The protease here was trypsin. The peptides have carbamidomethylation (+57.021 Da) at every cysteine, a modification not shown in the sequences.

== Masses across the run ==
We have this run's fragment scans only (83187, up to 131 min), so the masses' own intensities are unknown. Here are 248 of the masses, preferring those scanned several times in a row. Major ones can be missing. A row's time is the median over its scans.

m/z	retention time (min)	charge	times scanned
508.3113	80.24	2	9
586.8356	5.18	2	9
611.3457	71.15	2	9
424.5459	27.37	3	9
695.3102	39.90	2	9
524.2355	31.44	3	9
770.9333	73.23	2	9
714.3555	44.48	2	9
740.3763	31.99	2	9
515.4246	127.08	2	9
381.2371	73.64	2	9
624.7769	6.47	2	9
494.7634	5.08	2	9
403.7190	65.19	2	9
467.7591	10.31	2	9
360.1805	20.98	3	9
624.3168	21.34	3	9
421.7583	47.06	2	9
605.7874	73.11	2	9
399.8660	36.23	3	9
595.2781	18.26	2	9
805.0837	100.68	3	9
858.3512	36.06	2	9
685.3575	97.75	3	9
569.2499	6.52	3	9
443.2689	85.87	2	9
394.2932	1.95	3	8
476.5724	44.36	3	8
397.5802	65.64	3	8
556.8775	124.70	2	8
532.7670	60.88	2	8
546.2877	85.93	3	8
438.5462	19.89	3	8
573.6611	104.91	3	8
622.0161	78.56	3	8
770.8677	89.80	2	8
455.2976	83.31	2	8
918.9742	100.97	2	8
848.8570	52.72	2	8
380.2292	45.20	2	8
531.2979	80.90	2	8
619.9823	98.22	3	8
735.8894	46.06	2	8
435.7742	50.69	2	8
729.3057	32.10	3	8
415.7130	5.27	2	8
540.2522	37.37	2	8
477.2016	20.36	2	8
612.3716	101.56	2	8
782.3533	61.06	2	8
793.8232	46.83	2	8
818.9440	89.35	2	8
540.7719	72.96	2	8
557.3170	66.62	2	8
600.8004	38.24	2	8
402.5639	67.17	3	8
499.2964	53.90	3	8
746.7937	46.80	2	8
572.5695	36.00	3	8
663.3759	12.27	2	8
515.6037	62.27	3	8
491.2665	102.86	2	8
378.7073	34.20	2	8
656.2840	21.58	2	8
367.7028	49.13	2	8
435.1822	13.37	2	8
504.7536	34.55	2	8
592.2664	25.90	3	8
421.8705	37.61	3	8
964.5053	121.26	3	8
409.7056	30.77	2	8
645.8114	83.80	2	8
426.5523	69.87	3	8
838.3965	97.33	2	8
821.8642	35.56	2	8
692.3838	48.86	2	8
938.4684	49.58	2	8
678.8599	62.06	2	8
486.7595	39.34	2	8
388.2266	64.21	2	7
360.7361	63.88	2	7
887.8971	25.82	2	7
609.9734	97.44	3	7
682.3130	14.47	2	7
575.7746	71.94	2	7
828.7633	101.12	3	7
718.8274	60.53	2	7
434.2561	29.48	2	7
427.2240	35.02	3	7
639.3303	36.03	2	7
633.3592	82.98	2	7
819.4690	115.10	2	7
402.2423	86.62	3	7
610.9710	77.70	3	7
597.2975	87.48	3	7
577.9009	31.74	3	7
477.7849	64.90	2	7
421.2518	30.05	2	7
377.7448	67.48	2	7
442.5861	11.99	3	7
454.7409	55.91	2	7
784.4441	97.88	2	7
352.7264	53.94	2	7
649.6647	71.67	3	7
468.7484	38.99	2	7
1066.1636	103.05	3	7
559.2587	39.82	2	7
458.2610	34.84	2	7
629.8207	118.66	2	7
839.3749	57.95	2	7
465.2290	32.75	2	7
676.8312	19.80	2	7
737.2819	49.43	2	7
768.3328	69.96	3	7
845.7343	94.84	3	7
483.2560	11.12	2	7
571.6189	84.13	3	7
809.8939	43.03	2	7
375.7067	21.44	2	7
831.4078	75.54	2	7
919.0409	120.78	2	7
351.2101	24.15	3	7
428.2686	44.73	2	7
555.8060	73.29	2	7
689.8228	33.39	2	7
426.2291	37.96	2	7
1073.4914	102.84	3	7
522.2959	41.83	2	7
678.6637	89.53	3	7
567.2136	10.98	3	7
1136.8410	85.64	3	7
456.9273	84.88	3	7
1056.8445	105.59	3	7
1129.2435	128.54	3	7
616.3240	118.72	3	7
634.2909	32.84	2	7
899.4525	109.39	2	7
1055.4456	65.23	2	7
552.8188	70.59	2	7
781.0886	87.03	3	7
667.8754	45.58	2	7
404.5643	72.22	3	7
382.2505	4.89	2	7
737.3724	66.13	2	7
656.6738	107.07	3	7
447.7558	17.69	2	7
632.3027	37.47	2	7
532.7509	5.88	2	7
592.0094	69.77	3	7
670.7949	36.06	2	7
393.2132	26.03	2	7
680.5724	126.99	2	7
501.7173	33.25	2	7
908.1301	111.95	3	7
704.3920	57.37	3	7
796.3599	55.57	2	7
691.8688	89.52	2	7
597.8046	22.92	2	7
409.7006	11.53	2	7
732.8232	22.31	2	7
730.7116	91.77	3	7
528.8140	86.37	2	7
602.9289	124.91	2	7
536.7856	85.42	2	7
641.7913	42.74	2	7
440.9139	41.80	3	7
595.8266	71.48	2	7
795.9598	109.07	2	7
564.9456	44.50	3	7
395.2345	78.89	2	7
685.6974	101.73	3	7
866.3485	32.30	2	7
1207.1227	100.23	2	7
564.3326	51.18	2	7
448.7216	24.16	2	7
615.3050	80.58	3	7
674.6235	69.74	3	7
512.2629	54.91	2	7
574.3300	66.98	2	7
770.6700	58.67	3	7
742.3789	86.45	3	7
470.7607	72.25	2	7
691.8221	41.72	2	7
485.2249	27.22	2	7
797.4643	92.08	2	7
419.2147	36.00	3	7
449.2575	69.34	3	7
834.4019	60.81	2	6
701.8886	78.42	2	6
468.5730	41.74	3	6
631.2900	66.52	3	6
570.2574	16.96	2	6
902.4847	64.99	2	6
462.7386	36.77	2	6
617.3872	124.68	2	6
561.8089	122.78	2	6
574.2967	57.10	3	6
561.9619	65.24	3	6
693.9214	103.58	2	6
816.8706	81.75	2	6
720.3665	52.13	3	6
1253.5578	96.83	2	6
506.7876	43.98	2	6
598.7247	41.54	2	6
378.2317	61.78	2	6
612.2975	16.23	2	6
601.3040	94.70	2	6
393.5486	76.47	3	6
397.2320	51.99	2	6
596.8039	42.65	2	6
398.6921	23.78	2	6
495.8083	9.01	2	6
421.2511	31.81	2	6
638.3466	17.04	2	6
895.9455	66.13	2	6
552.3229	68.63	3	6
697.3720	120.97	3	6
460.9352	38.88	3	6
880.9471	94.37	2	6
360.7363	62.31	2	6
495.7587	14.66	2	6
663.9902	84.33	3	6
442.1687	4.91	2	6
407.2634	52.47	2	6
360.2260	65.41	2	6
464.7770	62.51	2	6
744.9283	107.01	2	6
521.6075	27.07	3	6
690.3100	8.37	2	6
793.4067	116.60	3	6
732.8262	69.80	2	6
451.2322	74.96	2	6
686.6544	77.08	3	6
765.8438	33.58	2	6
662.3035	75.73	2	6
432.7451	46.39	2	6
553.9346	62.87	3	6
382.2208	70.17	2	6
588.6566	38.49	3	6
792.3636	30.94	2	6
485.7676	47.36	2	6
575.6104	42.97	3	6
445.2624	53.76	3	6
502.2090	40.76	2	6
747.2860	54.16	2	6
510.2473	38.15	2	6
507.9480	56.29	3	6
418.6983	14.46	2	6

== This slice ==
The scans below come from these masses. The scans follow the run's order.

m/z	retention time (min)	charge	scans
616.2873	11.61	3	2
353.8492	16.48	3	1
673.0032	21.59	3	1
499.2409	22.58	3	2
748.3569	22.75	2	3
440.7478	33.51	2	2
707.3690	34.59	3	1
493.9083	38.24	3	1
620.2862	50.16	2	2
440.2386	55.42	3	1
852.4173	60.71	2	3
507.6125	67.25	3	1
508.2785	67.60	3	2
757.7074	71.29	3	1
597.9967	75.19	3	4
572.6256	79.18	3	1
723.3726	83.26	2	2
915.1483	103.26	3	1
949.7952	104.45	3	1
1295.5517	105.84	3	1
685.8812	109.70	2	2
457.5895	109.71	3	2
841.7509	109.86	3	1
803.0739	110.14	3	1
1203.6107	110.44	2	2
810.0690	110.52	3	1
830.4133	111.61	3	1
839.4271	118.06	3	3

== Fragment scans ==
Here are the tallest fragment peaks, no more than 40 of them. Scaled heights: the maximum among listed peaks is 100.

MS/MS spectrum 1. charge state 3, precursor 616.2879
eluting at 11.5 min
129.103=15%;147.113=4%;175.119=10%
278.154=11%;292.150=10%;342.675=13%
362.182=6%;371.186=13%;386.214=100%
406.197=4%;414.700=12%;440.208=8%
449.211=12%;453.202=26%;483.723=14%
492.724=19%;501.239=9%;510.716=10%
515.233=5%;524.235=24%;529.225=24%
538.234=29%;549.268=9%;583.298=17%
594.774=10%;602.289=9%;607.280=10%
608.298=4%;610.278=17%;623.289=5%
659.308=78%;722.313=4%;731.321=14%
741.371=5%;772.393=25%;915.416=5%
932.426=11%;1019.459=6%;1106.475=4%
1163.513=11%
Fragment ions: 175.119 -> y(1) +R, 386.214 -> y(3) +PN, 501.239 -> y(4) +D, 602.289 -> y(5) +T, 659.308 -> y(6) +G, 772.393 -> y(7) +I, 932.426 -> y(8) +C, 1019.459 -> y(9) +S, 1106.475 -> y(10) +S, 1163.513 -> y(11) +G, 583.298 -> b(5), 292.150 -> b(5)²⁺, 342.675 -> b(6)²⁺ +T, 741.371 -> b(7) +G, 371.186 -> b(7)²⁺, 414.700 -> b(8)²⁺ +S, 915.416 -> b(9) +S, 538.234 -> b(10)²⁺ +C, 594.774 -> b(11)²⁺ +I, 623.289 -> b(12)²⁺ +G, 731.321 -> b(14)²⁺ +TD, 362.182 -> b(7)-H2O²⁺, 449.211 -> b(9)-H2O²⁺, 529.225 -> b(10)-H2O²⁺, 722.313 -> b(14)-H2O²⁺, 610.278 -> prec-H2O³⁺
Candidates, best first: {"TRSTHTGSSCIGTDPNR": 0.99}

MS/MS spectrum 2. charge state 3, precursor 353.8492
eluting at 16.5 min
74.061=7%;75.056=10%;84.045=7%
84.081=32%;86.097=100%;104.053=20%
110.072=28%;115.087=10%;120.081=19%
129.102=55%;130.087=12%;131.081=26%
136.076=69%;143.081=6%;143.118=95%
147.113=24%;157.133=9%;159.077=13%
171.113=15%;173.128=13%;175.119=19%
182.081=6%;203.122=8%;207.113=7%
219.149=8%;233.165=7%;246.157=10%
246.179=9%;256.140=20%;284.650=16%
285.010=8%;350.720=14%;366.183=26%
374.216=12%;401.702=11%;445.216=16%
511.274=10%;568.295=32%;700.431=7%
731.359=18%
Fragment ions: 175.119 -> y(1) +R, 246.157 -> y(2) +A, 374.216 -> y(3) +Q, 511.274 -> y(4) +H, 256.140 -> y(4)²⁺, 568.295 -> y(5) +G, 284.650 -> y(5)²⁺, 731.359 -> y(6) +Y, 366.183 -> y(6)²⁺, 401.702 -> y(7)²⁺ +A, 445.216 -> y(8)²⁺ +S, 171.113 -> b(2) +GI, 143.118 -> a(2), 131.081 -> internal SA-CO, 159.077 -> internal SA, 84.045 -> Imm-Q-NH3, 86.097 -> Imm-L/I, 110.072 -> Imm-H, 136.076 -> Imm-Y
Candidates, best first: {"GISAYGHQAR": 0.99}

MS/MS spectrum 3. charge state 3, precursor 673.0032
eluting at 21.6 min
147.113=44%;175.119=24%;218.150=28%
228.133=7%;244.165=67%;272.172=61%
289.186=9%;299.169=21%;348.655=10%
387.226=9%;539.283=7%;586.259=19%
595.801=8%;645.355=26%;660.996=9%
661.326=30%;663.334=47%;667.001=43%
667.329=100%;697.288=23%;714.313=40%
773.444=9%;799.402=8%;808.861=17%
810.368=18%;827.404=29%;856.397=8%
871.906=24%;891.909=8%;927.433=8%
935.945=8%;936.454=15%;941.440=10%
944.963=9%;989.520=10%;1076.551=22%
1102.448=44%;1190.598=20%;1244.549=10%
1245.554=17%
Fragment ions: 147.113 -> y(1) +K, 218.150 -> y(2) +A, 289.186 -> y(3) +A, 645.355 -> y(6) +ENL, 773.444 -> y(7) +K, 387.226 -> y(7)²⁺, 989.520 -> y(9) +SE, 1076.551 -> y(10) +S, 1190.598 -> y(11) +N, 595.801 -> y(11)²⁺, 944.963 -> y(17)²⁺, 586.259 -> b(5), 714.313 -> b(6) +Q, 827.404 -> b(7) +I, 941.440 -> b(8) +N, 1244.549 -> b(11) +SSE, 935.945 -> b(17)²⁺, 936.454 -> y(17)-NH3²⁺, 697.288 -> b(6)-NH3, 348.655 -> b(6)-H2O²⁺, 810.368 -> b(7)-NH3, 856.397 -> b(15)-NH3²⁺, 891.909 -> b(16)-NH3²⁺, 927.433 -> b(17)-NH3²⁺, 799.402 -> a(7), 667.001 -> prec-H2O³⁺, 667.329 -> prec-NH3³⁺, 228.133 -> internal IN, 299.169 -> internal NLA
Candidates, best first: {"QADRDQINSSEKENLAAK": 0.99}

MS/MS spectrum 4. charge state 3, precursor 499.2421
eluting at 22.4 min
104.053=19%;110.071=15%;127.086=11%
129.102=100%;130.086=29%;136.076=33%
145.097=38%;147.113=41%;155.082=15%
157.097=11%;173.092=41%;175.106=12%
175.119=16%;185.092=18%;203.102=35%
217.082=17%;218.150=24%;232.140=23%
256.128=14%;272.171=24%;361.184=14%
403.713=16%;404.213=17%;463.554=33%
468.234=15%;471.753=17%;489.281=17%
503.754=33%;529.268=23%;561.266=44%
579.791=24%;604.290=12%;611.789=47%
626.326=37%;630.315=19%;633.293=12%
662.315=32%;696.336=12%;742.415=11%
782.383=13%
Fragment ions: 175.119 -> y(1) +R, 232.140 -> y(2) +G, 361.184 -> y(3) +E, 489.281 -> y(4) +K, 403.713 -> y(7)²⁺ +GM[Oxidation]I, 468.234 -> y(8)²⁺ +E, 503.754 -> y(9)²⁺ +A, 561.266 -> y(10)²⁺ +D, 611.789 -> y(11)²⁺ +T, 662.315 -> y(12)²⁺ +T, 173.092 -> b(2) +AT, 471.753 -> y(9)-CH4SO²⁺, 529.268 -> y(10)-CH4SO²⁺, 579.791 -> y(11)-CH4SO²⁺, 630.315 -> y(12)-CH4SO²⁺, 155.082 -> b(2)-H2O, 256.128 -> b(3)-H2O, 145.097 -> a(2), 104.053 -> Imm-M
Candidates, best first: {"ATTTDAEGM[Oxidation]IKEGR": 0.99}

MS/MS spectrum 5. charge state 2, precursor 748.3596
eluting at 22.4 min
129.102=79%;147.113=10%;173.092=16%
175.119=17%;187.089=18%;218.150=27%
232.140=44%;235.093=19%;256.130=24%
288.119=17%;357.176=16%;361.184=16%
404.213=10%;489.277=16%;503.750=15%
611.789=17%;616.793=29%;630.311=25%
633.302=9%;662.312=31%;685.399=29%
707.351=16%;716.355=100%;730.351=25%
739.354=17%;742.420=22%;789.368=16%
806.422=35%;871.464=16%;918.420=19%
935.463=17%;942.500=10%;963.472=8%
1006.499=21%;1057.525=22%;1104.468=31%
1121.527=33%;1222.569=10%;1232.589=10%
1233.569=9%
Same neutral mass as scan 4, in a different charge state and at about the same time. Shared peaks include that scan's b(2), y(1), y(2), y(3), y(4), y(9)²⁺, y(11)²⁺ and y(12)²⁺.
Fragment ions: 175.119 -> y(1) +R, 232.140 -> y(2) +G, 361.184 -> y(3) +E, 489.277 -> y(4) +K, 806.422 -> y(7) +GM[Oxidation]I, 935.463 -> y(8) +E, 1006.499 -> y(9) +A, 503.750 -> y(9)²⁺, 1121.527 -> y(10) +D, 1222.569 -> y(11) +T, 611.789 -> y(11)²⁺, 662.312 -> y(12)²⁺ +T, 173.092 -> b(2) +AT, 685.399 -> y(6)-CH4SO, 742.420 -> y(7)-CH4SO, 871.464 -> y(8)-CH4SO, 942.500 -> y(9)-CH4SO, 1057.525 -> y(10)-CH4SO, 630.311 -> y(12)-CH4SO²⁺, 256.130 -> b(3)-H2O, 357.176 -> b(4)-H2O, 716.355 -> prec-CH4SO²⁺, 739.354 -> prec-H2O²⁺, 288.119 -> internal TDA
Candidates, best first: {"ATTTDAEGM[Oxidation]IKEGR": 0.99}

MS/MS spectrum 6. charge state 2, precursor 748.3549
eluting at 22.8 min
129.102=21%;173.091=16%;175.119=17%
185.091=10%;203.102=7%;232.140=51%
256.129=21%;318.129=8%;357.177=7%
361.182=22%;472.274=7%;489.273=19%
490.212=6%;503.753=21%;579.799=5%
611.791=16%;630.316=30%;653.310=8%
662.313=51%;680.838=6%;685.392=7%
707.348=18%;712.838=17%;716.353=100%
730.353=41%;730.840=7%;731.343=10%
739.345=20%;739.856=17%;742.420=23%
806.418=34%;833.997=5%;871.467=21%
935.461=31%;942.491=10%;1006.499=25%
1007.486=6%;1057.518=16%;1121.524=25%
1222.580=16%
Same neutral mass as scan 4, at another charge and at about the same time. The peaks in common include scan 4's b(2), y(1), y(2), y(3), y(4), y(9)²⁺, y(11)²⁺ and y(12)²⁺.
Fragment ions: 175.119 -> y(1) +R, 232.140 -> y(2) +G, 361.182 -> y(3) +E, 489.273 -> y(4) +K, 806.418 -> y(7) +GM[Oxidation]I, 935.461 -> y(8) +E, 1006.499 -> y(9) +A, 503.753 -> y(9)²⁺, 1121.524 -> y(10) +D, 1222.580 -> y(11) +T, 611.791 -> y(11)²⁺, 662.313 -> y(12)²⁺ +T, 712.838 -> y(13)²⁺ +T, 173.091 -> b(2) +AT, 490.212 -> b(5) +TTD, 742.420 -> y(7)-CH4SO, 871.467 -> y(8)-CH4SO, 630.316 -> y(12)-CH4SO²⁺, 653.310 -> y(12)-H2O²⁺, 680.838 -> y(13)-CH4SO²⁺, 256.129 -> b(3)-H2O, 357.177 -> b(4)-H2O, 716.353 -> prec-CH4SO²⁺, 739.345 -> prec-H2O²⁺, 185.091 -> internal TT-H2O, 203.102 -> internal TT, 318.129 -> internal TTD
Candidates, best first: {"ATTTDAEGM[Oxidation]IKEGR": 0.99}

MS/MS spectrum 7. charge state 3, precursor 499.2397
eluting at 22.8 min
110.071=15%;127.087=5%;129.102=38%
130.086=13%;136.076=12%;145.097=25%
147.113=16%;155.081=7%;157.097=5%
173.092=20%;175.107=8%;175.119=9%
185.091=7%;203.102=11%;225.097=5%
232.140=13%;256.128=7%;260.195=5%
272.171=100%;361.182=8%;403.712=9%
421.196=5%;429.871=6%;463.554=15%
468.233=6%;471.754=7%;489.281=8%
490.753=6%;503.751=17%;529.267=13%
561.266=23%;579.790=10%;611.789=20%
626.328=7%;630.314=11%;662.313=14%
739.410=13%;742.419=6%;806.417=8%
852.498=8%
Same neutral mass as scan 6, in a different charge state and at about the same time. The peaks in common include that scan's y(1), y(2), y(3), y(4), y(7), y(9)²⁺, y(11)²⁺ and y(12)²⁺.
Fragment ions: 175.119 -> y(1) +R, 232.140 -> y(2) +G, 361.182 -> y(3) +E, 489.281 -> y(4) +K, 806.417 -> y(7) +GM[Oxidation]I, 403.712 -> y(7)²⁺, 468.233 -> y(8)²⁺ +E, 503.751 -> y(9)²⁺ +A, 561.266 -> y(10)²⁺ +D, 611.789 -> y(11)²⁺ +T, 662.313 -> y(12)²⁺ +T, 173.092 -> b(2) +AT, 742.419 -> y(7)-CH4SO, 471.754 -> y(9)-CH4SO²⁺, 529.267 -> y(10)-CH4SO²⁺, 579.790 -> y(11)-CH4SO²⁺, 630.314 -> y(12)-CH4SO²⁺, 155.081 -> b(2)-H2O, 256.128 -> b(3)-H2O, 145.097 -> a(2)
Candidates, best first: {"ATTTDAEGM[Oxidation]IKEGR": 0.99}

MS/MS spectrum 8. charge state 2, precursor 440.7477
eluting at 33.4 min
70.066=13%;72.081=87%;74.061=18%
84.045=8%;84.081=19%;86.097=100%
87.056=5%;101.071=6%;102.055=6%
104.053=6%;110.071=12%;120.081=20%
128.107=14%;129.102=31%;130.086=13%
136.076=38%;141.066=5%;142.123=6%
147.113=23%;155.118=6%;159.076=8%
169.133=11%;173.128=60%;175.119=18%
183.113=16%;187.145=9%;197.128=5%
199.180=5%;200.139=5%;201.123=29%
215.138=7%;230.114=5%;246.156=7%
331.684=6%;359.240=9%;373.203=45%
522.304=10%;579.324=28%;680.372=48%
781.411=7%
Fragment ions: 175.119 -> y(1) +R, 246.156 -> y(2) +A, 359.240 -> y(3) +L, 522.304 -> y(4) +Y, 579.324 -> y(5) +G, 680.372 -> y(6) +T, 201.123 -> b(2) +VT, 331.684 -> y(6)-H2O²⁺, 183.113 -> b(2)-H2O, 173.128 -> a(2), 141.066 -> internal TG-H2O, 159.076 -> internal TG, 72.081 -> Imm-V, 74.061 -> Imm-T, 86.097 -> Imm-L/I, 136.076 -> Imm-Y
Candidates, best first: {"VTTGYLAR": 0.99}

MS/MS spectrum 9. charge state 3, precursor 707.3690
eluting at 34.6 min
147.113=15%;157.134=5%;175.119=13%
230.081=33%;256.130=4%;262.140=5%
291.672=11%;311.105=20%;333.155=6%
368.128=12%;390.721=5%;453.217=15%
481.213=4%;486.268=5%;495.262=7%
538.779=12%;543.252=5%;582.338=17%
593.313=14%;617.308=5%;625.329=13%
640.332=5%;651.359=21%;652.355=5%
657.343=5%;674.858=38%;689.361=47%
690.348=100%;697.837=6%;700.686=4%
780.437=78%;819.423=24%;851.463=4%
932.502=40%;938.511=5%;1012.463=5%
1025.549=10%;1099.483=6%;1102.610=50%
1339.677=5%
Fragment ions: 175.119 -> y(1) +R, 582.338 -> y(6), 291.672 -> y(6)²⁺, 780.437 -> y(8) +PT, 390.721 -> y(8)²⁺, 851.463 -> y(9) +A, 938.511 -> y(10) +S, 1025.549 -> y(11) +S, 651.359 -> b(7), 1339.677 -> b(15), 495.262 -> b(11)-H2O²⁺, 538.779 -> b(12)-H2O²⁺, 256.130 -> internal APS
Candidates, best first: {"RPAAPSAPASTSSSAPTPAAPAR isolated at M+1": 0.90}

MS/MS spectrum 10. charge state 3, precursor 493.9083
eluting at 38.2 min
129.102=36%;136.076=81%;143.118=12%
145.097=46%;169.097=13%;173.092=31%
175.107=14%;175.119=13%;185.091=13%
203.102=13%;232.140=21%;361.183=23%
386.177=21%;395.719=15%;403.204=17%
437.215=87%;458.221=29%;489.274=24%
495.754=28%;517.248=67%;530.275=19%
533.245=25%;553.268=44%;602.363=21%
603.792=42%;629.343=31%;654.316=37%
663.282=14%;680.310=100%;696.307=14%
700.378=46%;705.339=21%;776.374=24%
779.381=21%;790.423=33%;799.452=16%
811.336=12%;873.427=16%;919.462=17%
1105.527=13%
Compared with scan 6, this peptide measures about 15.99 Da lighter. Shared peaks include that scan's b(2), y(1), y(2), y(3) and y(4). Moved by the same mass, divided by the ion's charge: that scan's y(7) to 790.423, y(8) to 919.462, y(9)²⁺ to 495.754, y(10) to 1105.527, y(11)²⁺ to 603.792.
Fragment ions: 175.119 -> y(1) +R, 232.140 -> y(2) +G, 361.183 -> y(3) +E, 489.274 -> y(4) +K, 602.363 -> y(5) +I, 790.423 -> y(7) +GM, 395.719 -> y(7)²⁺, 919.462 -> y(8) +E, 495.754 -> y(9)²⁺ +A, 1105.527 -> y(10) +D, 553.268 -> y(10)²⁺, 603.792 -> y(11)²⁺ +T, 654.316 -> y(12)²⁺ +T, 173.092 -> b(2) +AT, 145.097 -> a(2)
Candidates, best first: {"ATTTDAEGMIKEGR": 0.99}

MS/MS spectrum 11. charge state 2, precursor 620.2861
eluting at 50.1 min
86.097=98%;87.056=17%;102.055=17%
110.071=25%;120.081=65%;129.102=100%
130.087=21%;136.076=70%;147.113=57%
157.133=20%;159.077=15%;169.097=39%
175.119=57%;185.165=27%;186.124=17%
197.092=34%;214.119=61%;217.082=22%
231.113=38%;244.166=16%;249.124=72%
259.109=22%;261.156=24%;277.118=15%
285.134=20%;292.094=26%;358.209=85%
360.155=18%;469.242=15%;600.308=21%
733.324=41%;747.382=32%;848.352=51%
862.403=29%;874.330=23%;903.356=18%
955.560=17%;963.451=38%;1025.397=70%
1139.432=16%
Fragment ions: 147.113 -> y(1) +K, 261.156 -> y(2) +N, 358.209 -> y(3) +P, 600.308 -> y(5) +NQ, 747.382 -> y(6) +F, 862.403 -> y(7) +D, 963.451 -> y(8) +T, 277.118 -> b(2) +EF, 129.102 -> y(1)-H2O, 130.087 -> y(1)-NH3, 469.242 -> y(4)-NH3, 259.109 -> b(2)-H2O, 360.155 -> b(3)-H2O, 102.055 -> a(1), 249.124 -> a(2), 87.056 -> Imm-N, 120.081 -> Imm-F
Candidates, best first: {"EFTDFNQPNK": 0.99}

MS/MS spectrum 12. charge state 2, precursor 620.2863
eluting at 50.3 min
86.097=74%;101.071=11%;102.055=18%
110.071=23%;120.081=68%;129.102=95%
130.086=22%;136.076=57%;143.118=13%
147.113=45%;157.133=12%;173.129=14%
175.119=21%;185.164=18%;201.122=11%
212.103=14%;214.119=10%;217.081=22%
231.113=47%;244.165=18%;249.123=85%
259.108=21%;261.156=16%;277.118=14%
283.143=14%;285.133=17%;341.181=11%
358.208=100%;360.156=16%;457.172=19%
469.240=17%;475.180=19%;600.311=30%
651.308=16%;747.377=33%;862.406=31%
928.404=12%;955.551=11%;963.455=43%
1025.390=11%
Same precursor as scan 11 and at about the same time. Shared peaks include that scan's b(2), y(1), y(2), y(3), y(5), y(6), y(7) and y(8).
Fragment ions: 147.113 -> y(1) +K, 261.156 -> y(2) +N, 358.208 -> y(3) +P, 600.311 -> y(5) +NQ, 747.377 -> y(6) +F, 862.406 -> y(7) +D, 963.455 -> y(8) +T, 277.118 -> b(2) +EF, 129.102 -> y(1)-H2O, 130.086 -> y(1)-NH3, 341.181 -> y(3)-NH3, 469.240 -> y(4)-NH3, 259.108 -> b(2)-H2O, 360.156 -> b(3)-H2O, 475.180 -> b(4)-H2O, 102.055 -> a(1), 249.123 -> a(2), 212.103 -> internal PN, 217.081 -> internal TD, 101.071 -> Imm-Q, 120.081 -> Imm-F
Candidates, best first: {"EFTDFNQPNK": 0.99}

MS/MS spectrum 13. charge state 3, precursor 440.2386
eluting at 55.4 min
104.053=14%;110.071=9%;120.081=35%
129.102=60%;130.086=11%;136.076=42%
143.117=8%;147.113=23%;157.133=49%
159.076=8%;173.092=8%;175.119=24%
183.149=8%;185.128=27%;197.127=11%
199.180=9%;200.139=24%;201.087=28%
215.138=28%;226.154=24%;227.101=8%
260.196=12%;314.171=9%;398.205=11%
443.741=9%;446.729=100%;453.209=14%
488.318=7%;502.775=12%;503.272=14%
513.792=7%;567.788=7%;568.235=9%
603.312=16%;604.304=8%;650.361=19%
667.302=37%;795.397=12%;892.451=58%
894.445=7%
Fragment ions: 175.119 -> y(1) +R, 453.209 -> y(3) +YD, 568.235 -> y(4) +D, 667.302 -> y(5) +V, 795.397 -> y(6) +K, 398.205 -> y(6)²⁺, 892.451 -> y(7) +P, 446.729 -> y(7)²⁺, 503.272 -> y(8)²⁺ +I, 567.788 -> y(9)²⁺ +E, 603.312 -> y(10)²⁺ +A, 185.128 -> b(2) +LA, 314.171 -> b(3) +E, 157.133 -> a(2), 173.092 -> internal AE-CO, 201.087 -> internal AE, 226.154 -> internal PK, 136.076 -> Imm-Y
Candidates, best first: {"LAEIPKVDYDR": 0.99}

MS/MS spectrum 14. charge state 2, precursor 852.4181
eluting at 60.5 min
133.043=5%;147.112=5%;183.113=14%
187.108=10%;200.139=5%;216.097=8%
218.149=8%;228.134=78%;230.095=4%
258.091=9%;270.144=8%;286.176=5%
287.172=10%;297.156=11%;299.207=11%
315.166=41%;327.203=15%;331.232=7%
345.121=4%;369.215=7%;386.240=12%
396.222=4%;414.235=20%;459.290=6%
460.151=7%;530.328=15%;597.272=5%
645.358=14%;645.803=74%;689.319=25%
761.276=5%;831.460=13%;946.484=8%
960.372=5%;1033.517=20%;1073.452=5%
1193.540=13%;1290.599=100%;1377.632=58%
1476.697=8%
Fragment ions: 147.112 -> y(1) +K, 218.149 -> y(2) +A, 331.232 -> y(3) +L, 459.290 -> y(4) +Q, 530.328 -> y(5) +A, 645.358 -> y(6) +D, 831.460 -> y(8) +SV, 946.484 -> y(9) +D, 1033.517 -> y(10) +S, 1193.540 -> y(11) +C, 597.272 -> y(11)²⁺, 1290.599 -> y(12) +P, 645.803 -> y(12)²⁺, 1377.632 -> y(13) +S, 689.319 -> y(13)²⁺, 1476.697 -> y(14) +V, 228.134 -> b(3) +GAV, 327.203 -> b(4) +V, 414.235 -> b(5) +S, 396.222 -> b(5)-H2O, 200.139 -> a(3), 299.207 -> a(4), 386.240 -> a(5), 187.108 -> internal VS, 230.095 -> internal PC-CO, 258.091 -> internal PC, 286.176 -> internal VVS, 345.121 -> internal SPC, 460.151 -> internal PCSD, 133.043 -> Imm-C(cam)
Candidates, best first: {"GAVVSPCSDSVDAQLAK": 0.99}

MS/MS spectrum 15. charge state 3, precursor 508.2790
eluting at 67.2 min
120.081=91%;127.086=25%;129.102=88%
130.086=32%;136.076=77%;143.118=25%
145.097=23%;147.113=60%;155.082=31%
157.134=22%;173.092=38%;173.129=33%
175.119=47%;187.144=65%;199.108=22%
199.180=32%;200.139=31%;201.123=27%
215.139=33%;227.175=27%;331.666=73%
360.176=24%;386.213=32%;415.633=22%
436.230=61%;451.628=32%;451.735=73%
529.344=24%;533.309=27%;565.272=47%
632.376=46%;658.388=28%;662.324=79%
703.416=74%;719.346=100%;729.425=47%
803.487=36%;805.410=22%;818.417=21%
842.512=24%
Fragment ions: 175.119 -> y(1) +R, 436.230 -> y(4) +GGF, 565.272 -> y(5) +E, 662.324 -> y(6) +P, 331.666 -> y(6)²⁺, 719.346 -> y(7) +G, 360.176 -> y(7)²⁺, 818.417 -> y(8) +V, 533.309 -> b(5), 632.376 -> b(6) +V, 703.416 -> b(7) +A, 127.086 -> internal GP-CO, 155.082 -> internal GP, 173.129 -> internal TV-CO, 201.123 -> internal TV, 120.081 -> Imm-F
Candidates, best first: {"KTVGFVAVGPEGGFR isolated at M+2": 0.99}

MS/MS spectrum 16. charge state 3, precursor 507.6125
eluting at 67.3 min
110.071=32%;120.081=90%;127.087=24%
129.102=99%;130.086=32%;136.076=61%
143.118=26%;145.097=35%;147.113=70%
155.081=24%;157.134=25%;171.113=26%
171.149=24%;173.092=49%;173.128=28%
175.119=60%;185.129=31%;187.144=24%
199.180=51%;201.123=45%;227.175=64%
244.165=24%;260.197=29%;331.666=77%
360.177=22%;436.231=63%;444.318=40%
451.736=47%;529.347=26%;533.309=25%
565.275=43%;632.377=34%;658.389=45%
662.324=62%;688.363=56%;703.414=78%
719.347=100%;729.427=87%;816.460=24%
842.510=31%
Fragment ions: 175.119 -> y(1) +R, 436.231 -> y(4) +GGF, 565.275 -> y(5) +E, 662.324 -> y(6) +P, 331.666 -> y(6)²⁺, 719.347 -> y(7) +G, 360.177 -> y(7)²⁺, 533.309 -> b(5), 632.377 -> b(6) +V, 703.414 -> b(7) +A, 120.081 -> Imm-F
Candidates, best first: {"KTVGFVAVGPEGGFR": 0.99}

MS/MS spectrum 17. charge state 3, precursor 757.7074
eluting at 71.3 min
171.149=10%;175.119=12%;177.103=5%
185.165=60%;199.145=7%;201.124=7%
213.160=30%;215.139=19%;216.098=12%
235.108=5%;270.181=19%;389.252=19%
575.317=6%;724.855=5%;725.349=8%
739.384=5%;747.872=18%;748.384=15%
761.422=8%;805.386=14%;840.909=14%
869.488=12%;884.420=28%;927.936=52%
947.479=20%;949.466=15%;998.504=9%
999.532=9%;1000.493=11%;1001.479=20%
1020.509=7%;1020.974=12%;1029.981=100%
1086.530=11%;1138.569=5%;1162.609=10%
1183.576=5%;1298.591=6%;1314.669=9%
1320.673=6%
Fragment ions: 175.119 -> y(1) +R, 389.252 -> y(3) +TI, 575.317 -> y(5) +AD, 761.422 -> y(7) +SV, 947.479 -> y(9) +GE, 1162.609 -> y(11) +SK, 1320.673 -> y(13) +SA, 747.872 -> y(15)²⁺ +SS, 805.386 -> y(16)²⁺ +D, 840.909 -> y(17)²⁺ +A, 927.936 -> y(19)²⁺ +SS, 1001.479 -> y(20)²⁺ +F, 1029.981 -> y(21)²⁺ +G, 1086.530 -> y(22)²⁺ +L, 213.160 -> b(2) +VL, 270.181 -> b(3) +G, 884.420 -> b(19)²⁺, 1020.974 -> y(21)-H2O²⁺, 185.165 -> a(2), 215.139 -> internal TI, 235.108 -> internal FS
Candidates, best first: {"VLGFSSADSSSASKGESVADTIR": 0.99}

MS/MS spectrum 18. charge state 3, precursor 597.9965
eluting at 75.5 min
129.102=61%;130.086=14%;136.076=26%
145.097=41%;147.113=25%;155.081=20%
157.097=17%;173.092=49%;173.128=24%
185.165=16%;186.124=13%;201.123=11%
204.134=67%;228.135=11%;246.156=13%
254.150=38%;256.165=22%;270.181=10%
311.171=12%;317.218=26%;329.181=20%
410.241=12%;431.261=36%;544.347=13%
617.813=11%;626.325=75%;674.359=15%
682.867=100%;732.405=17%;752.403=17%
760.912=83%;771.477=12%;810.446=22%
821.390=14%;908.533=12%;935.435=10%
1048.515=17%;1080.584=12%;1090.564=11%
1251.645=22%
Fragment ions: 147.113 -> y(1) +K, 204.134 -> y(2) +G, 317.218 -> y(3) +I, 431.261 -> y(4) +N, 544.347 -> y(5) +I, 771.477 -> y(7) +NL, 908.533 -> y(8) +H, 1080.584 -> y(10) +GD, 1251.645 -> y(12) +GN, 626.325 -> y(12)²⁺, 682.867 -> y(13)²⁺ +I, 732.405 -> y(14)²⁺ +V, 760.912 -> y(15)²⁺ +G, 810.446 -> y(16)²⁺ +V, 173.092 -> b(2) +AT, 329.181 -> b(4) +VG, 129.102 -> y(1)-H2O, 130.086 -> y(1)-NH3, 186.124 -> y(2)-H2O, 617.813 -> y(12)-NH3²⁺, 674.359 -> y(13)-NH3²⁺, 155.081 -> b(2)-H2O, 254.150 -> b(3)-H2O, 311.171 -> b(4)-H2O, 410.241 -> b(5)-H2O, 145.097 -> a(2), 157.097 -> internal VG, 173.128 -> internal TV-CO, 201.123 -> internal TV, 228.135 -> internal NL, 256.165 -> internal VGV, 270.181 -> internal GVI
Candidates, best first: {"ATVGVIGNGDHNLINIGK": 0.99}

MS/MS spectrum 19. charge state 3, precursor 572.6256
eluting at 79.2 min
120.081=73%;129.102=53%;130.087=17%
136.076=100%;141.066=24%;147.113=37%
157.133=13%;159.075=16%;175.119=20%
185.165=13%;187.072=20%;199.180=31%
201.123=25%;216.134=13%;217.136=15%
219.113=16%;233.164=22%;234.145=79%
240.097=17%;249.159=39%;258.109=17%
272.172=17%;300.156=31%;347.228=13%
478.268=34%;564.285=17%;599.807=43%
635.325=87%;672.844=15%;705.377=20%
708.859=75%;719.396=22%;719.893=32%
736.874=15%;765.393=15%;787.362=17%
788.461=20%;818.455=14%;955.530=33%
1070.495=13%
Fragment ions: none
Candidates, best first: none found

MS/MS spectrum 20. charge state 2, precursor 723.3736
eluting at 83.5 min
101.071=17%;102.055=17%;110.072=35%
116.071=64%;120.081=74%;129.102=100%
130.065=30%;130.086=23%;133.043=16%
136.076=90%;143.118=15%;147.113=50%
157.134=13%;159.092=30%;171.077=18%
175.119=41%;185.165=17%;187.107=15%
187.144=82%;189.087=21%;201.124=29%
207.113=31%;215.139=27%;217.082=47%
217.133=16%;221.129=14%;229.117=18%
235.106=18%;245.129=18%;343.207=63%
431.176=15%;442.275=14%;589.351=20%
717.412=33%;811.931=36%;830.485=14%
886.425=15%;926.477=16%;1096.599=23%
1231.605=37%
Fragment ions: 175.119 -> y(1) +R, 343.207 -> y(3) +PA, 442.275 -> y(4) +V, 589.351 -> y(5) +F, 717.412 -> y(6) +Q, 830.485 -> y(7) +L, 1231.605 -> y(11), 215.139 -> b(2) +TL, 187.144 -> a(2), 101.071 -> Imm-Q, 120.081 -> Imm-F
Candidates, best first: {"TLDDGNLQFVPAR": 0.99}

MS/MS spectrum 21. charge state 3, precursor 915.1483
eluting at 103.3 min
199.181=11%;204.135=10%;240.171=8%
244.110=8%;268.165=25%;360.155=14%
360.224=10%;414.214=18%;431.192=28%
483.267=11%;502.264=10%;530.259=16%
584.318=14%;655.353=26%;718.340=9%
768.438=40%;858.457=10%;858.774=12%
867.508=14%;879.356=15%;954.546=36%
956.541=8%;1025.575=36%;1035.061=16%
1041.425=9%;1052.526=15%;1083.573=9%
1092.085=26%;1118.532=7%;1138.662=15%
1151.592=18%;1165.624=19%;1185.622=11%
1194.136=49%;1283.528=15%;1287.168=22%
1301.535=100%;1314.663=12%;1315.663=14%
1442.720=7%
Fragment ions: 483.267 -> y(4), 584.318 -> y(5) +T, 655.353 -> y(6) +A, 768.438 -> y(7) +L, 867.508 -> y(8) +V, 954.546 -> y(9) +S, 1025.575 -> y(10) +A, 1138.662 -> y(11) +L, 1035.061 -> y(20)²⁺, 1092.085 -> y(21)²⁺ +N, 1165.624 -> y(22)²⁺ +F, 1194.136 -> y(23)²⁺ +G, 1287.168 -> y(24)²⁺ +W, 414.214 -> b(4), 1118.532 -> b(10), 1442.720 -> b(14), 1083.573 -> y(21)-NH3²⁺, 1185.622 -> y(23)-NH3²⁺, 244.110 -> internal WG
Candidates, best first: {"AVWGFNGTERPGAVYLASVLATHAQK": 0.99}

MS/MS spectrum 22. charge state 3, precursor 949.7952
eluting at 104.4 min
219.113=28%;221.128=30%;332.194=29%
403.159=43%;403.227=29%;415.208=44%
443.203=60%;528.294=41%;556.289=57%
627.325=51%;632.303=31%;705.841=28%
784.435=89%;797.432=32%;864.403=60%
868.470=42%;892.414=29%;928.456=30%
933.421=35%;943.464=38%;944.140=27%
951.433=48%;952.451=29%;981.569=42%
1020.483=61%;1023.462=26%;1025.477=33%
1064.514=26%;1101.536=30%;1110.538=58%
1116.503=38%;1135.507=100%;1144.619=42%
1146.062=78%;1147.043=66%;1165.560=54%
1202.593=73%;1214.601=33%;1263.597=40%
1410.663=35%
Fragment ions: 332.194 -> y(3) +GQK, 403.227 -> y(4) +A, 892.414 -> y(8), 1020.483 -> y(10) +AG, 1135.507 -> y(11) +D, 1263.597 -> y(12) +K, 632.303 -> y(12)²⁺, 1410.663 -> y(13) +F, 705.841 -> y(13)²⁺, 933.421 -> y(16)²⁺ +YYE, 1025.477 -> y(18)²⁺ +AL, 1110.538 -> y(20)²⁺ +GL, 1146.062 -> y(21)²⁺ +A, 1202.593 -> y(22)²⁺ +L, 443.203 -> b(4), 556.289 -> b(5) +L, 627.325 -> b(6) +A, 797.432 -> b(8) +GL, 868.470 -> b(9) +A, 981.569 -> b(10) +L, 1144.619 -> b(11) +Y, 1101.536 -> y(20)-H2O²⁺, 221.128 -> a(2), 415.208 -> a(4), 528.294 -> a(5), 943.464 -> prec-H2O³⁺
Candidates, best first: {"FTGHLAGLALYYEFKDAGCDLTAGQK isolated at M+1": 0.99}

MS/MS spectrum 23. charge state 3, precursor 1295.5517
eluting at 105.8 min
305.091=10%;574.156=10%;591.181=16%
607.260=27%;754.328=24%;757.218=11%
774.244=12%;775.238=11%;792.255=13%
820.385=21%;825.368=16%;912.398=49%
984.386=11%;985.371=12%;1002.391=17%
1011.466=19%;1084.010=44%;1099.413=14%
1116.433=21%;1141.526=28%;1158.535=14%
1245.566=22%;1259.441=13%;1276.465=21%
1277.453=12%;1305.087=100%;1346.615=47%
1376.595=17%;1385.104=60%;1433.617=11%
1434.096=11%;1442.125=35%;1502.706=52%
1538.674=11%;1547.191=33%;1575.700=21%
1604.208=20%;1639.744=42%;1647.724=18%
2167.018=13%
Fragment ions: 607.260 -> y(5), 754.328 -> y(6) +F, 825.368 -> y(7) +A, 912.398 -> y(8) +S, 1011.466 -> y(9) +V, 1158.535 -> y(10) +F, 1245.566 -> y(11) +S, 1346.615 -> y(12) +T, 1502.706 -> y(14) +GV, 1639.744 -> y(15) +H, 820.385 -> y(15)²⁺, 2167.018 -> y(20), 1084.010 -> y(20)²⁺, 1141.526 -> y(21)²⁺ +D, 1305.087 -> y(24)²⁺ +PTE, 1385.104 -> y(25)²⁺ +C, 1442.125 -> y(26)²⁺ +N, 1547.191 -> y(28)²⁺ +PL, 1575.700 -> y(29)²⁺ +G, 1604.208 -> y(30)²⁺ +G, 1647.724 -> y(31)²⁺ +S, 305.091 -> b(3) +SGC, 591.181 -> b(6) +NGD, 792.255 -> b(9) +SGG, 1002.391 -> b(11) +PL, 1116.433 -> b(12) +N, 1276.465 -> b(13) +C, 1376.595 -> y(25)-NH3²⁺, 1433.617 -> y(26)-NH3²⁺, 1538.674 -> y(28)-NH3²⁺, 574.156 -> b(6)-NH3, 774.244 -> b(9)-H2O, 775.238 -> b(9)-NH3, 984.386 -> b(11)-H2O, 985.371 -> b(11)-NH3, 1099.413 -> b(12)-NH3, 1259.441 -> b(13)-NH3
Candidates, best first: {"SGCNGDSGGPLNCPTEDGGWQVHGVTSFVSAFGCNTR": 0.99}

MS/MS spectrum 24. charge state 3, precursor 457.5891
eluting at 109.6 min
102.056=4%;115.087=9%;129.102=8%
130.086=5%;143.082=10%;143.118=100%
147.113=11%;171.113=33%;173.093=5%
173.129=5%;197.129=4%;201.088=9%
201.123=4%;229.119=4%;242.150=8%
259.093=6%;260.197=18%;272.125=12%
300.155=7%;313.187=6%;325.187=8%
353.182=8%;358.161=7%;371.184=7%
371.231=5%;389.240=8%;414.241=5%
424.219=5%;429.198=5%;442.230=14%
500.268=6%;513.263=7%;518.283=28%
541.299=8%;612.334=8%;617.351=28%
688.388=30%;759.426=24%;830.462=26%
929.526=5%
Fragment ions: 147.113 -> y(1) +K, 260.197 -> y(2) +L, 389.240 -> y(3) +E, 518.283 -> y(4) +E, 617.351 -> y(5) +V, 688.388 -> y(6) +A, 759.426 -> y(7) +A, 830.462 -> y(8) +A, 929.526 -> y(9) +V, 171.113 -> b(2) +GI, 300.155 -> b(3) +E, 442.230 -> b(5) +AA, 541.299 -> b(6) +V, 612.334 -> b(7) +A, 129.102 -> y(1)-H2O, 130.086 -> y(1)-NH3, 371.231 -> y(3)-H2O, 500.268 -> y(4)-H2O, 353.182 -> b(4)-H2O, 424.219 -> b(5)-H2O, 143.118 -> a(2), 115.087 -> internal AA-CO, 143.082 -> internal AA, 173.093 -> internal EA-CO, 201.088 -> internal EA, 201.123 -> internal VE-CO, 229.119 -> internal VE, 242.150 -> internal AAV, 259.093 -> internal EE, 272.125 -> internal EAA, 313.187 -> internal AAVA, 358.161 -> internal VEE, 429.198 -> internal AVEE, 102.056 -> Imm-E
Candidates, best first: {"GIEAAVAAAVEELK": 0.99}

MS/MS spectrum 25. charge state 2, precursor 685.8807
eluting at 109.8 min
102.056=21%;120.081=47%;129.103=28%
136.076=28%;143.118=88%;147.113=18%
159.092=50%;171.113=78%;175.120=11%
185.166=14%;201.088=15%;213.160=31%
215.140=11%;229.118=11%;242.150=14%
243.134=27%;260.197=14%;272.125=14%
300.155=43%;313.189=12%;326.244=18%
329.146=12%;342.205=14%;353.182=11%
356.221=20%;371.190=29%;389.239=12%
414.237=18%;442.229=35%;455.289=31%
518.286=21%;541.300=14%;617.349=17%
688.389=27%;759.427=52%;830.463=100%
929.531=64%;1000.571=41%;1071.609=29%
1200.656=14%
Same neutral mass as scan 24, in a different charge state and at about the same time. The peaks in common include that scan's y(2), y(3), y(4), y(5), y(6), y(7), y(8) and y(9).
Fragment ions: 147.113 -> y(1) +K, 260.197 -> y(2) +L, 389.239 -> y(3) +E, 518.286 -> y(4) +E, 617.349 -> y(5) +V, 688.389 -> y(6) +A, 759.427 -> y(7) +A, 830.463 -> y(8) +A, 929.531 -> y(9) +V, 1000.571 -> y(10) +A, 1071.609 -> y(11) +A, 1200.656 -> y(12) +E, 171.113 -> b(2) +GI, 300.155 -> b(3) +E, 371.190 -> b(4) +A, 442.229 -> b(5) +A, 541.300 -> b(6) +V, 129.103 -> y(1)-H2O, 353.182 -> b(4)-H2O, 143.118 -> a(2), 414.237 -> a(5), 201.088 -> internal EA, 215.140 -> internal IE-CO, 229.118 -> internal VE, 242.150 -> internal AAV, 243.134 -> internal IE, 272.125 -> internal EAA, 313.189 -> internal AAVA, 102.056 -> Imm-E
Candidates, best first: {"GIEAAVAAAVEELK": 0.99}

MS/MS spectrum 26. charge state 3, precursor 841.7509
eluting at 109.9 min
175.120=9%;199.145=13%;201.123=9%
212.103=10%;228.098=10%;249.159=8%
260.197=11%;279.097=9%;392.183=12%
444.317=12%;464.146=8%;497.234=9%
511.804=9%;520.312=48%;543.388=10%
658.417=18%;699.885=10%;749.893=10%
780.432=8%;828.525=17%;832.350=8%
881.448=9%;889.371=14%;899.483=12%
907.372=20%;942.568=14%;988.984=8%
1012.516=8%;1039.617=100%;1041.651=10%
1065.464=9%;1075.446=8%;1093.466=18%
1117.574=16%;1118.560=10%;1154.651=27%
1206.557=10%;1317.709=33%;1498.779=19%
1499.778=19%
Fragment ions: 260.197 -> y(2) +LK, 444.317 -> y(4) +AL, 543.388 -> y(5) +V, 658.417 -> y(6) +D, 828.525 -> y(8) +GI, 942.568 -> y(9) +N, 1039.617 -> y(10) +P, 520.312 -> y(10)²⁺, 1154.651 -> y(11) +D, 1317.709 -> y(12) +Y, 199.145 -> b(2) +VV, 907.372 -> b(9), 1093.466 -> b(10) +W, 1206.557 -> b(11) +I, 511.804 -> y(10)-NH3²⁺, 832.350 -> b(8)-H2O, 889.371 -> b(9)-H2O, 1075.446 -> b(10)-H2O, 1065.464 -> a(10), 201.123 -> internal VT, 212.103 -> internal PN, 279.097 -> internal YD, 392.183 -> internal IYD, 464.146 -> internal TCSD, 497.234 -> internal PNGID
Candidates, best first: {"VVTCSDSTGWIYDPNGIDVALLK": 0.99}

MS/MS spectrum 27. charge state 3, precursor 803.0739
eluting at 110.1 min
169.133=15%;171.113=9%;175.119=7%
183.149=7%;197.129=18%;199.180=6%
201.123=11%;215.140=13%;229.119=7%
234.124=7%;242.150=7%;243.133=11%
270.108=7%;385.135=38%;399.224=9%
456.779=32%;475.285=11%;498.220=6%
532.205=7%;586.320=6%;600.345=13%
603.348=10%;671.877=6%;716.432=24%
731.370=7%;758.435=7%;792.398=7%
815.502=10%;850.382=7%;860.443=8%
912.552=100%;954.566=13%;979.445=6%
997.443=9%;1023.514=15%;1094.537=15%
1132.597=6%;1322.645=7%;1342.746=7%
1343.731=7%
Fragment ions: 475.285 -> y(5), 603.348 -> y(6) +Q, 716.432 -> y(7) +I, 815.502 -> y(8) +V, 912.552 -> y(9) +P, 456.779 -> y(9)²⁺, 243.133 -> b(2) +EL, 850.382 -> b(7), 997.443 -> b(8) +F, 201.123 -> y(4)-NH3²⁺, 586.320 -> y(6)-NH3, 979.445 -> b(8)-H2O, 215.140 -> a(2), 169.133 -> internal PV-CO, 197.129 -> internal PV, 229.119 -> internal DI, 242.150 -> internal IQ, 270.108 -> internal PGD, 385.135 -> internal PGDD, 498.220 -> internal PGDDI
Candidates, best first: {"ELLSEYDFPGDDIPVIQGSALK isolated at M+1": 0.90}

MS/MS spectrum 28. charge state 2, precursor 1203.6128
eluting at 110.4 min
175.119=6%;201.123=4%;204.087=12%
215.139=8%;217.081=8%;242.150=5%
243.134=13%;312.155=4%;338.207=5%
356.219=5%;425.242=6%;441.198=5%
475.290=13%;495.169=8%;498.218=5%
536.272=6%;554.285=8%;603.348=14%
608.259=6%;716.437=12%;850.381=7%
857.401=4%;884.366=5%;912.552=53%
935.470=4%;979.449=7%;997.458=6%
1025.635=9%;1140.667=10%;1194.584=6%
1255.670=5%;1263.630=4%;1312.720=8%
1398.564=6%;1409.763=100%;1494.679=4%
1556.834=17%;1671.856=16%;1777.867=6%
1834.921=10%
Fragment ions: 475.290 -> y(5), 603.348 -> y(6) +Q, 716.437 -> y(7) +I, 912.552 -> y(9) +PV, 1025.635 -> y(10) +I, 1140.667 -> y(11) +D, 1255.670 -> y(12) +D, 1312.720 -> y(13) +G, 1409.763 -> y(14) +P, 1556.834 -> y(15) +F, 1671.856 -> y(16) +D, 1834.921 -> y(17) +Y, 243.134 -> b(2) +EL, 356.219 -> b(3) +L, 850.381 -> b(7), 997.458 -> b(8) +F, 1494.679 -> b(13), 338.207 -> b(3)-H2O, 425.242 -> b(4)-H2O, 554.285 -> b(5)-H2O, 979.449 -> b(8)-H2O, 215.139 -> a(2), 1194.584 -> prec-H2O²⁺, 201.123 -> internal LS, 217.081 -> internal SE, 242.150 -> internal IQ, 441.198 -> internal DDIP, 495.169 -> internal SEYD, 498.218 -> internal PGDDI
Candidates, best first: {"ELLSEYDFPGDDIPVIQGSALK": 0.99}

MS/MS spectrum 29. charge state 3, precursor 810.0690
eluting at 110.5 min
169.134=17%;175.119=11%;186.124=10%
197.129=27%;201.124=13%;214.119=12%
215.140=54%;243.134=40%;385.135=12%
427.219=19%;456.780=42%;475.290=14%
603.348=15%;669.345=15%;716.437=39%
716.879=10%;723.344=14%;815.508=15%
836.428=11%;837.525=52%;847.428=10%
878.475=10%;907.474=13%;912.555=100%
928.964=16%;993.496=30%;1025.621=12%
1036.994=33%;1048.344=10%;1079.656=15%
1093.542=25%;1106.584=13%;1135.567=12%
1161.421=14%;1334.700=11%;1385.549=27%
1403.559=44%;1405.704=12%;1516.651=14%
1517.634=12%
Compared with scan 28, the neutral mass is about 21.97 Da heavier. Recurring here: that scan's b(2), y(5), y(6), y(7) and y(9). Shifted by that mass: that scan's b(13) to 1516.651, y(13) to 1334.700.
Fragment ions: 475.290 -> y(5), 603.348 -> y(6) +Q, 716.437 -> y(7) +I, 815.508 -> y(8) +V, 912.555 -> y(9) +P, 456.780 -> y(9)²⁺, 1334.700 -> y(13), 847.428 -> y(16)²⁺ +DFP, 928.964 -> y(17)²⁺ +Y, 993.496 -> y(18)²⁺ +E, 1036.994 -> y(19)²⁺ +S, 1093.542 -> y(20)²⁺ +L, 243.134 -> b(2) +EL, 1403.559 -> b(12), 1516.651 -> b(13) +I, 201.124 -> y(4)-NH3²⁺, 1385.549 -> b(12)-H2O, 215.140 -> a(2), 169.134 -> internal PV-CO, 197.129 -> internal PV
Candidates, best first: {"ELLSEYDFPGDDIPVIQGSALK with a sodium ion in place of a proton (+21.982 Da) (unlocalised)": 0.90}

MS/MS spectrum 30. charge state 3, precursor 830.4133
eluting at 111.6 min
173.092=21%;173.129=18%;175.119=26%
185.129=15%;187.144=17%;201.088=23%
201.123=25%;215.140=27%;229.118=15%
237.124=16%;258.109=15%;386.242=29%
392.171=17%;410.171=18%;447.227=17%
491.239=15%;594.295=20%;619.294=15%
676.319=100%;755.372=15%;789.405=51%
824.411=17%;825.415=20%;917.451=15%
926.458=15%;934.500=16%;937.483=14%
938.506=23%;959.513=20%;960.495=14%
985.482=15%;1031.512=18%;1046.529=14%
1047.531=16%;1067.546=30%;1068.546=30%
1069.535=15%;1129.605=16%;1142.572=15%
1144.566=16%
Fragment ions: 175.119 -> y(1) +R, 392.171 -> y(3) +CG, 491.239 -> y(4) +V, 619.294 -> y(5) +Q, 676.319 -> y(6) +G, 789.405 -> y(7) +I, 959.513 -> y(9) +GL, 1046.529 -> y(10) +S, 410.171 -> b(3) +FDF, 594.295 -> b(5) +LA, 1142.572 -> y(11)-H2O, 447.227 -> internal DFLA, 1047.531 -> y(10)+i
Candidates, best first: {"FDFLAIYDGPSTNSGLIGQVCGR isolated at M+2": 0.85, "other": 0.15}

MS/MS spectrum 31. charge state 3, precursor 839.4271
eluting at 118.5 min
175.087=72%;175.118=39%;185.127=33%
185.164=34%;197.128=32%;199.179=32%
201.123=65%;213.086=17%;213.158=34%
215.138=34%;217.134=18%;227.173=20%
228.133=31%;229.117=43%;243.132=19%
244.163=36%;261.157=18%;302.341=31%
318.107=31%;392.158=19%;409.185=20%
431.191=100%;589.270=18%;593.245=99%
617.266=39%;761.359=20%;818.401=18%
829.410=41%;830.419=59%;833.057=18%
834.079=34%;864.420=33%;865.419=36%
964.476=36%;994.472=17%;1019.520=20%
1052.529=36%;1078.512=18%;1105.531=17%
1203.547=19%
Fragment ions: none
Candidates, best first: unknown

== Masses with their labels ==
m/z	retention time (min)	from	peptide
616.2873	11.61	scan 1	TRSTHTGSSCIGTDPNR
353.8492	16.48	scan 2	GISAYGHQAR
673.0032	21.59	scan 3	QADRDQINSSEKENLAAK
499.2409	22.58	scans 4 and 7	ATTTDAEGM[Oxidation]IKEGR
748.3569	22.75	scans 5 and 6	ATTTDAEGM[Oxidation]IKEGR
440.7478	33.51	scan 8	VTTGYLAR
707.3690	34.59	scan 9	RPAAPSAPASTSSSAPTPAAPAR isolated at M+1
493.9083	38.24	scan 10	ATTTDAEGMIKEGR
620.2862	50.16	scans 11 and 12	EFTDFNQPNK
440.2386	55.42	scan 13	LAEIPKVDYDR
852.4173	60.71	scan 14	GAVVSPCSDSVDAQLAK
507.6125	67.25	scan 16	KTVGFVAVGPEGGFR
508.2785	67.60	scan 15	KTVGFVAVGPEGGFR isolated at M+2
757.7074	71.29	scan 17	VLGFSSADSSSASKGESVADTIR
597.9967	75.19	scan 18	ATVGVIGNGDHNLINIGK
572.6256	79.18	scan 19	not assigned
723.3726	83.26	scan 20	TLDDGNLQFVPAR
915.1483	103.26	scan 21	AVWGFNGTERPGAVYLASVLATHAQK
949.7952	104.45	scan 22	FTGHLAGLALYYEFKDAGCDLTAGQK isolated at M+1
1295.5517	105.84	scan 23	SGCNGDSGGPLNCPTEDGGWQVHGVTSFVSAFGCNTR
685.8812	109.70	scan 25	GIEAAVAAAVEELK
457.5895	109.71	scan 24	GIEAAVAAAVEELK
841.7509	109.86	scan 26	VVTCSDSTGWIYDPNGIDVALLK
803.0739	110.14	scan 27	ELLSEYDFPGDDIPVIQGSALK isolated at M+1
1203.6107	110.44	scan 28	ELLSEYDFPGDDIPVIQGSALK
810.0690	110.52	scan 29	ELLSEYDFPGDDIPVIQGSALK, carrying a sodium ion in place of a proton (+21.982 Da) at an undetermined site
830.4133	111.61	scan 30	FDFLAIYDGPSTNSGLIGQVCGR isolated at M+2
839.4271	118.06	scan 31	not assigned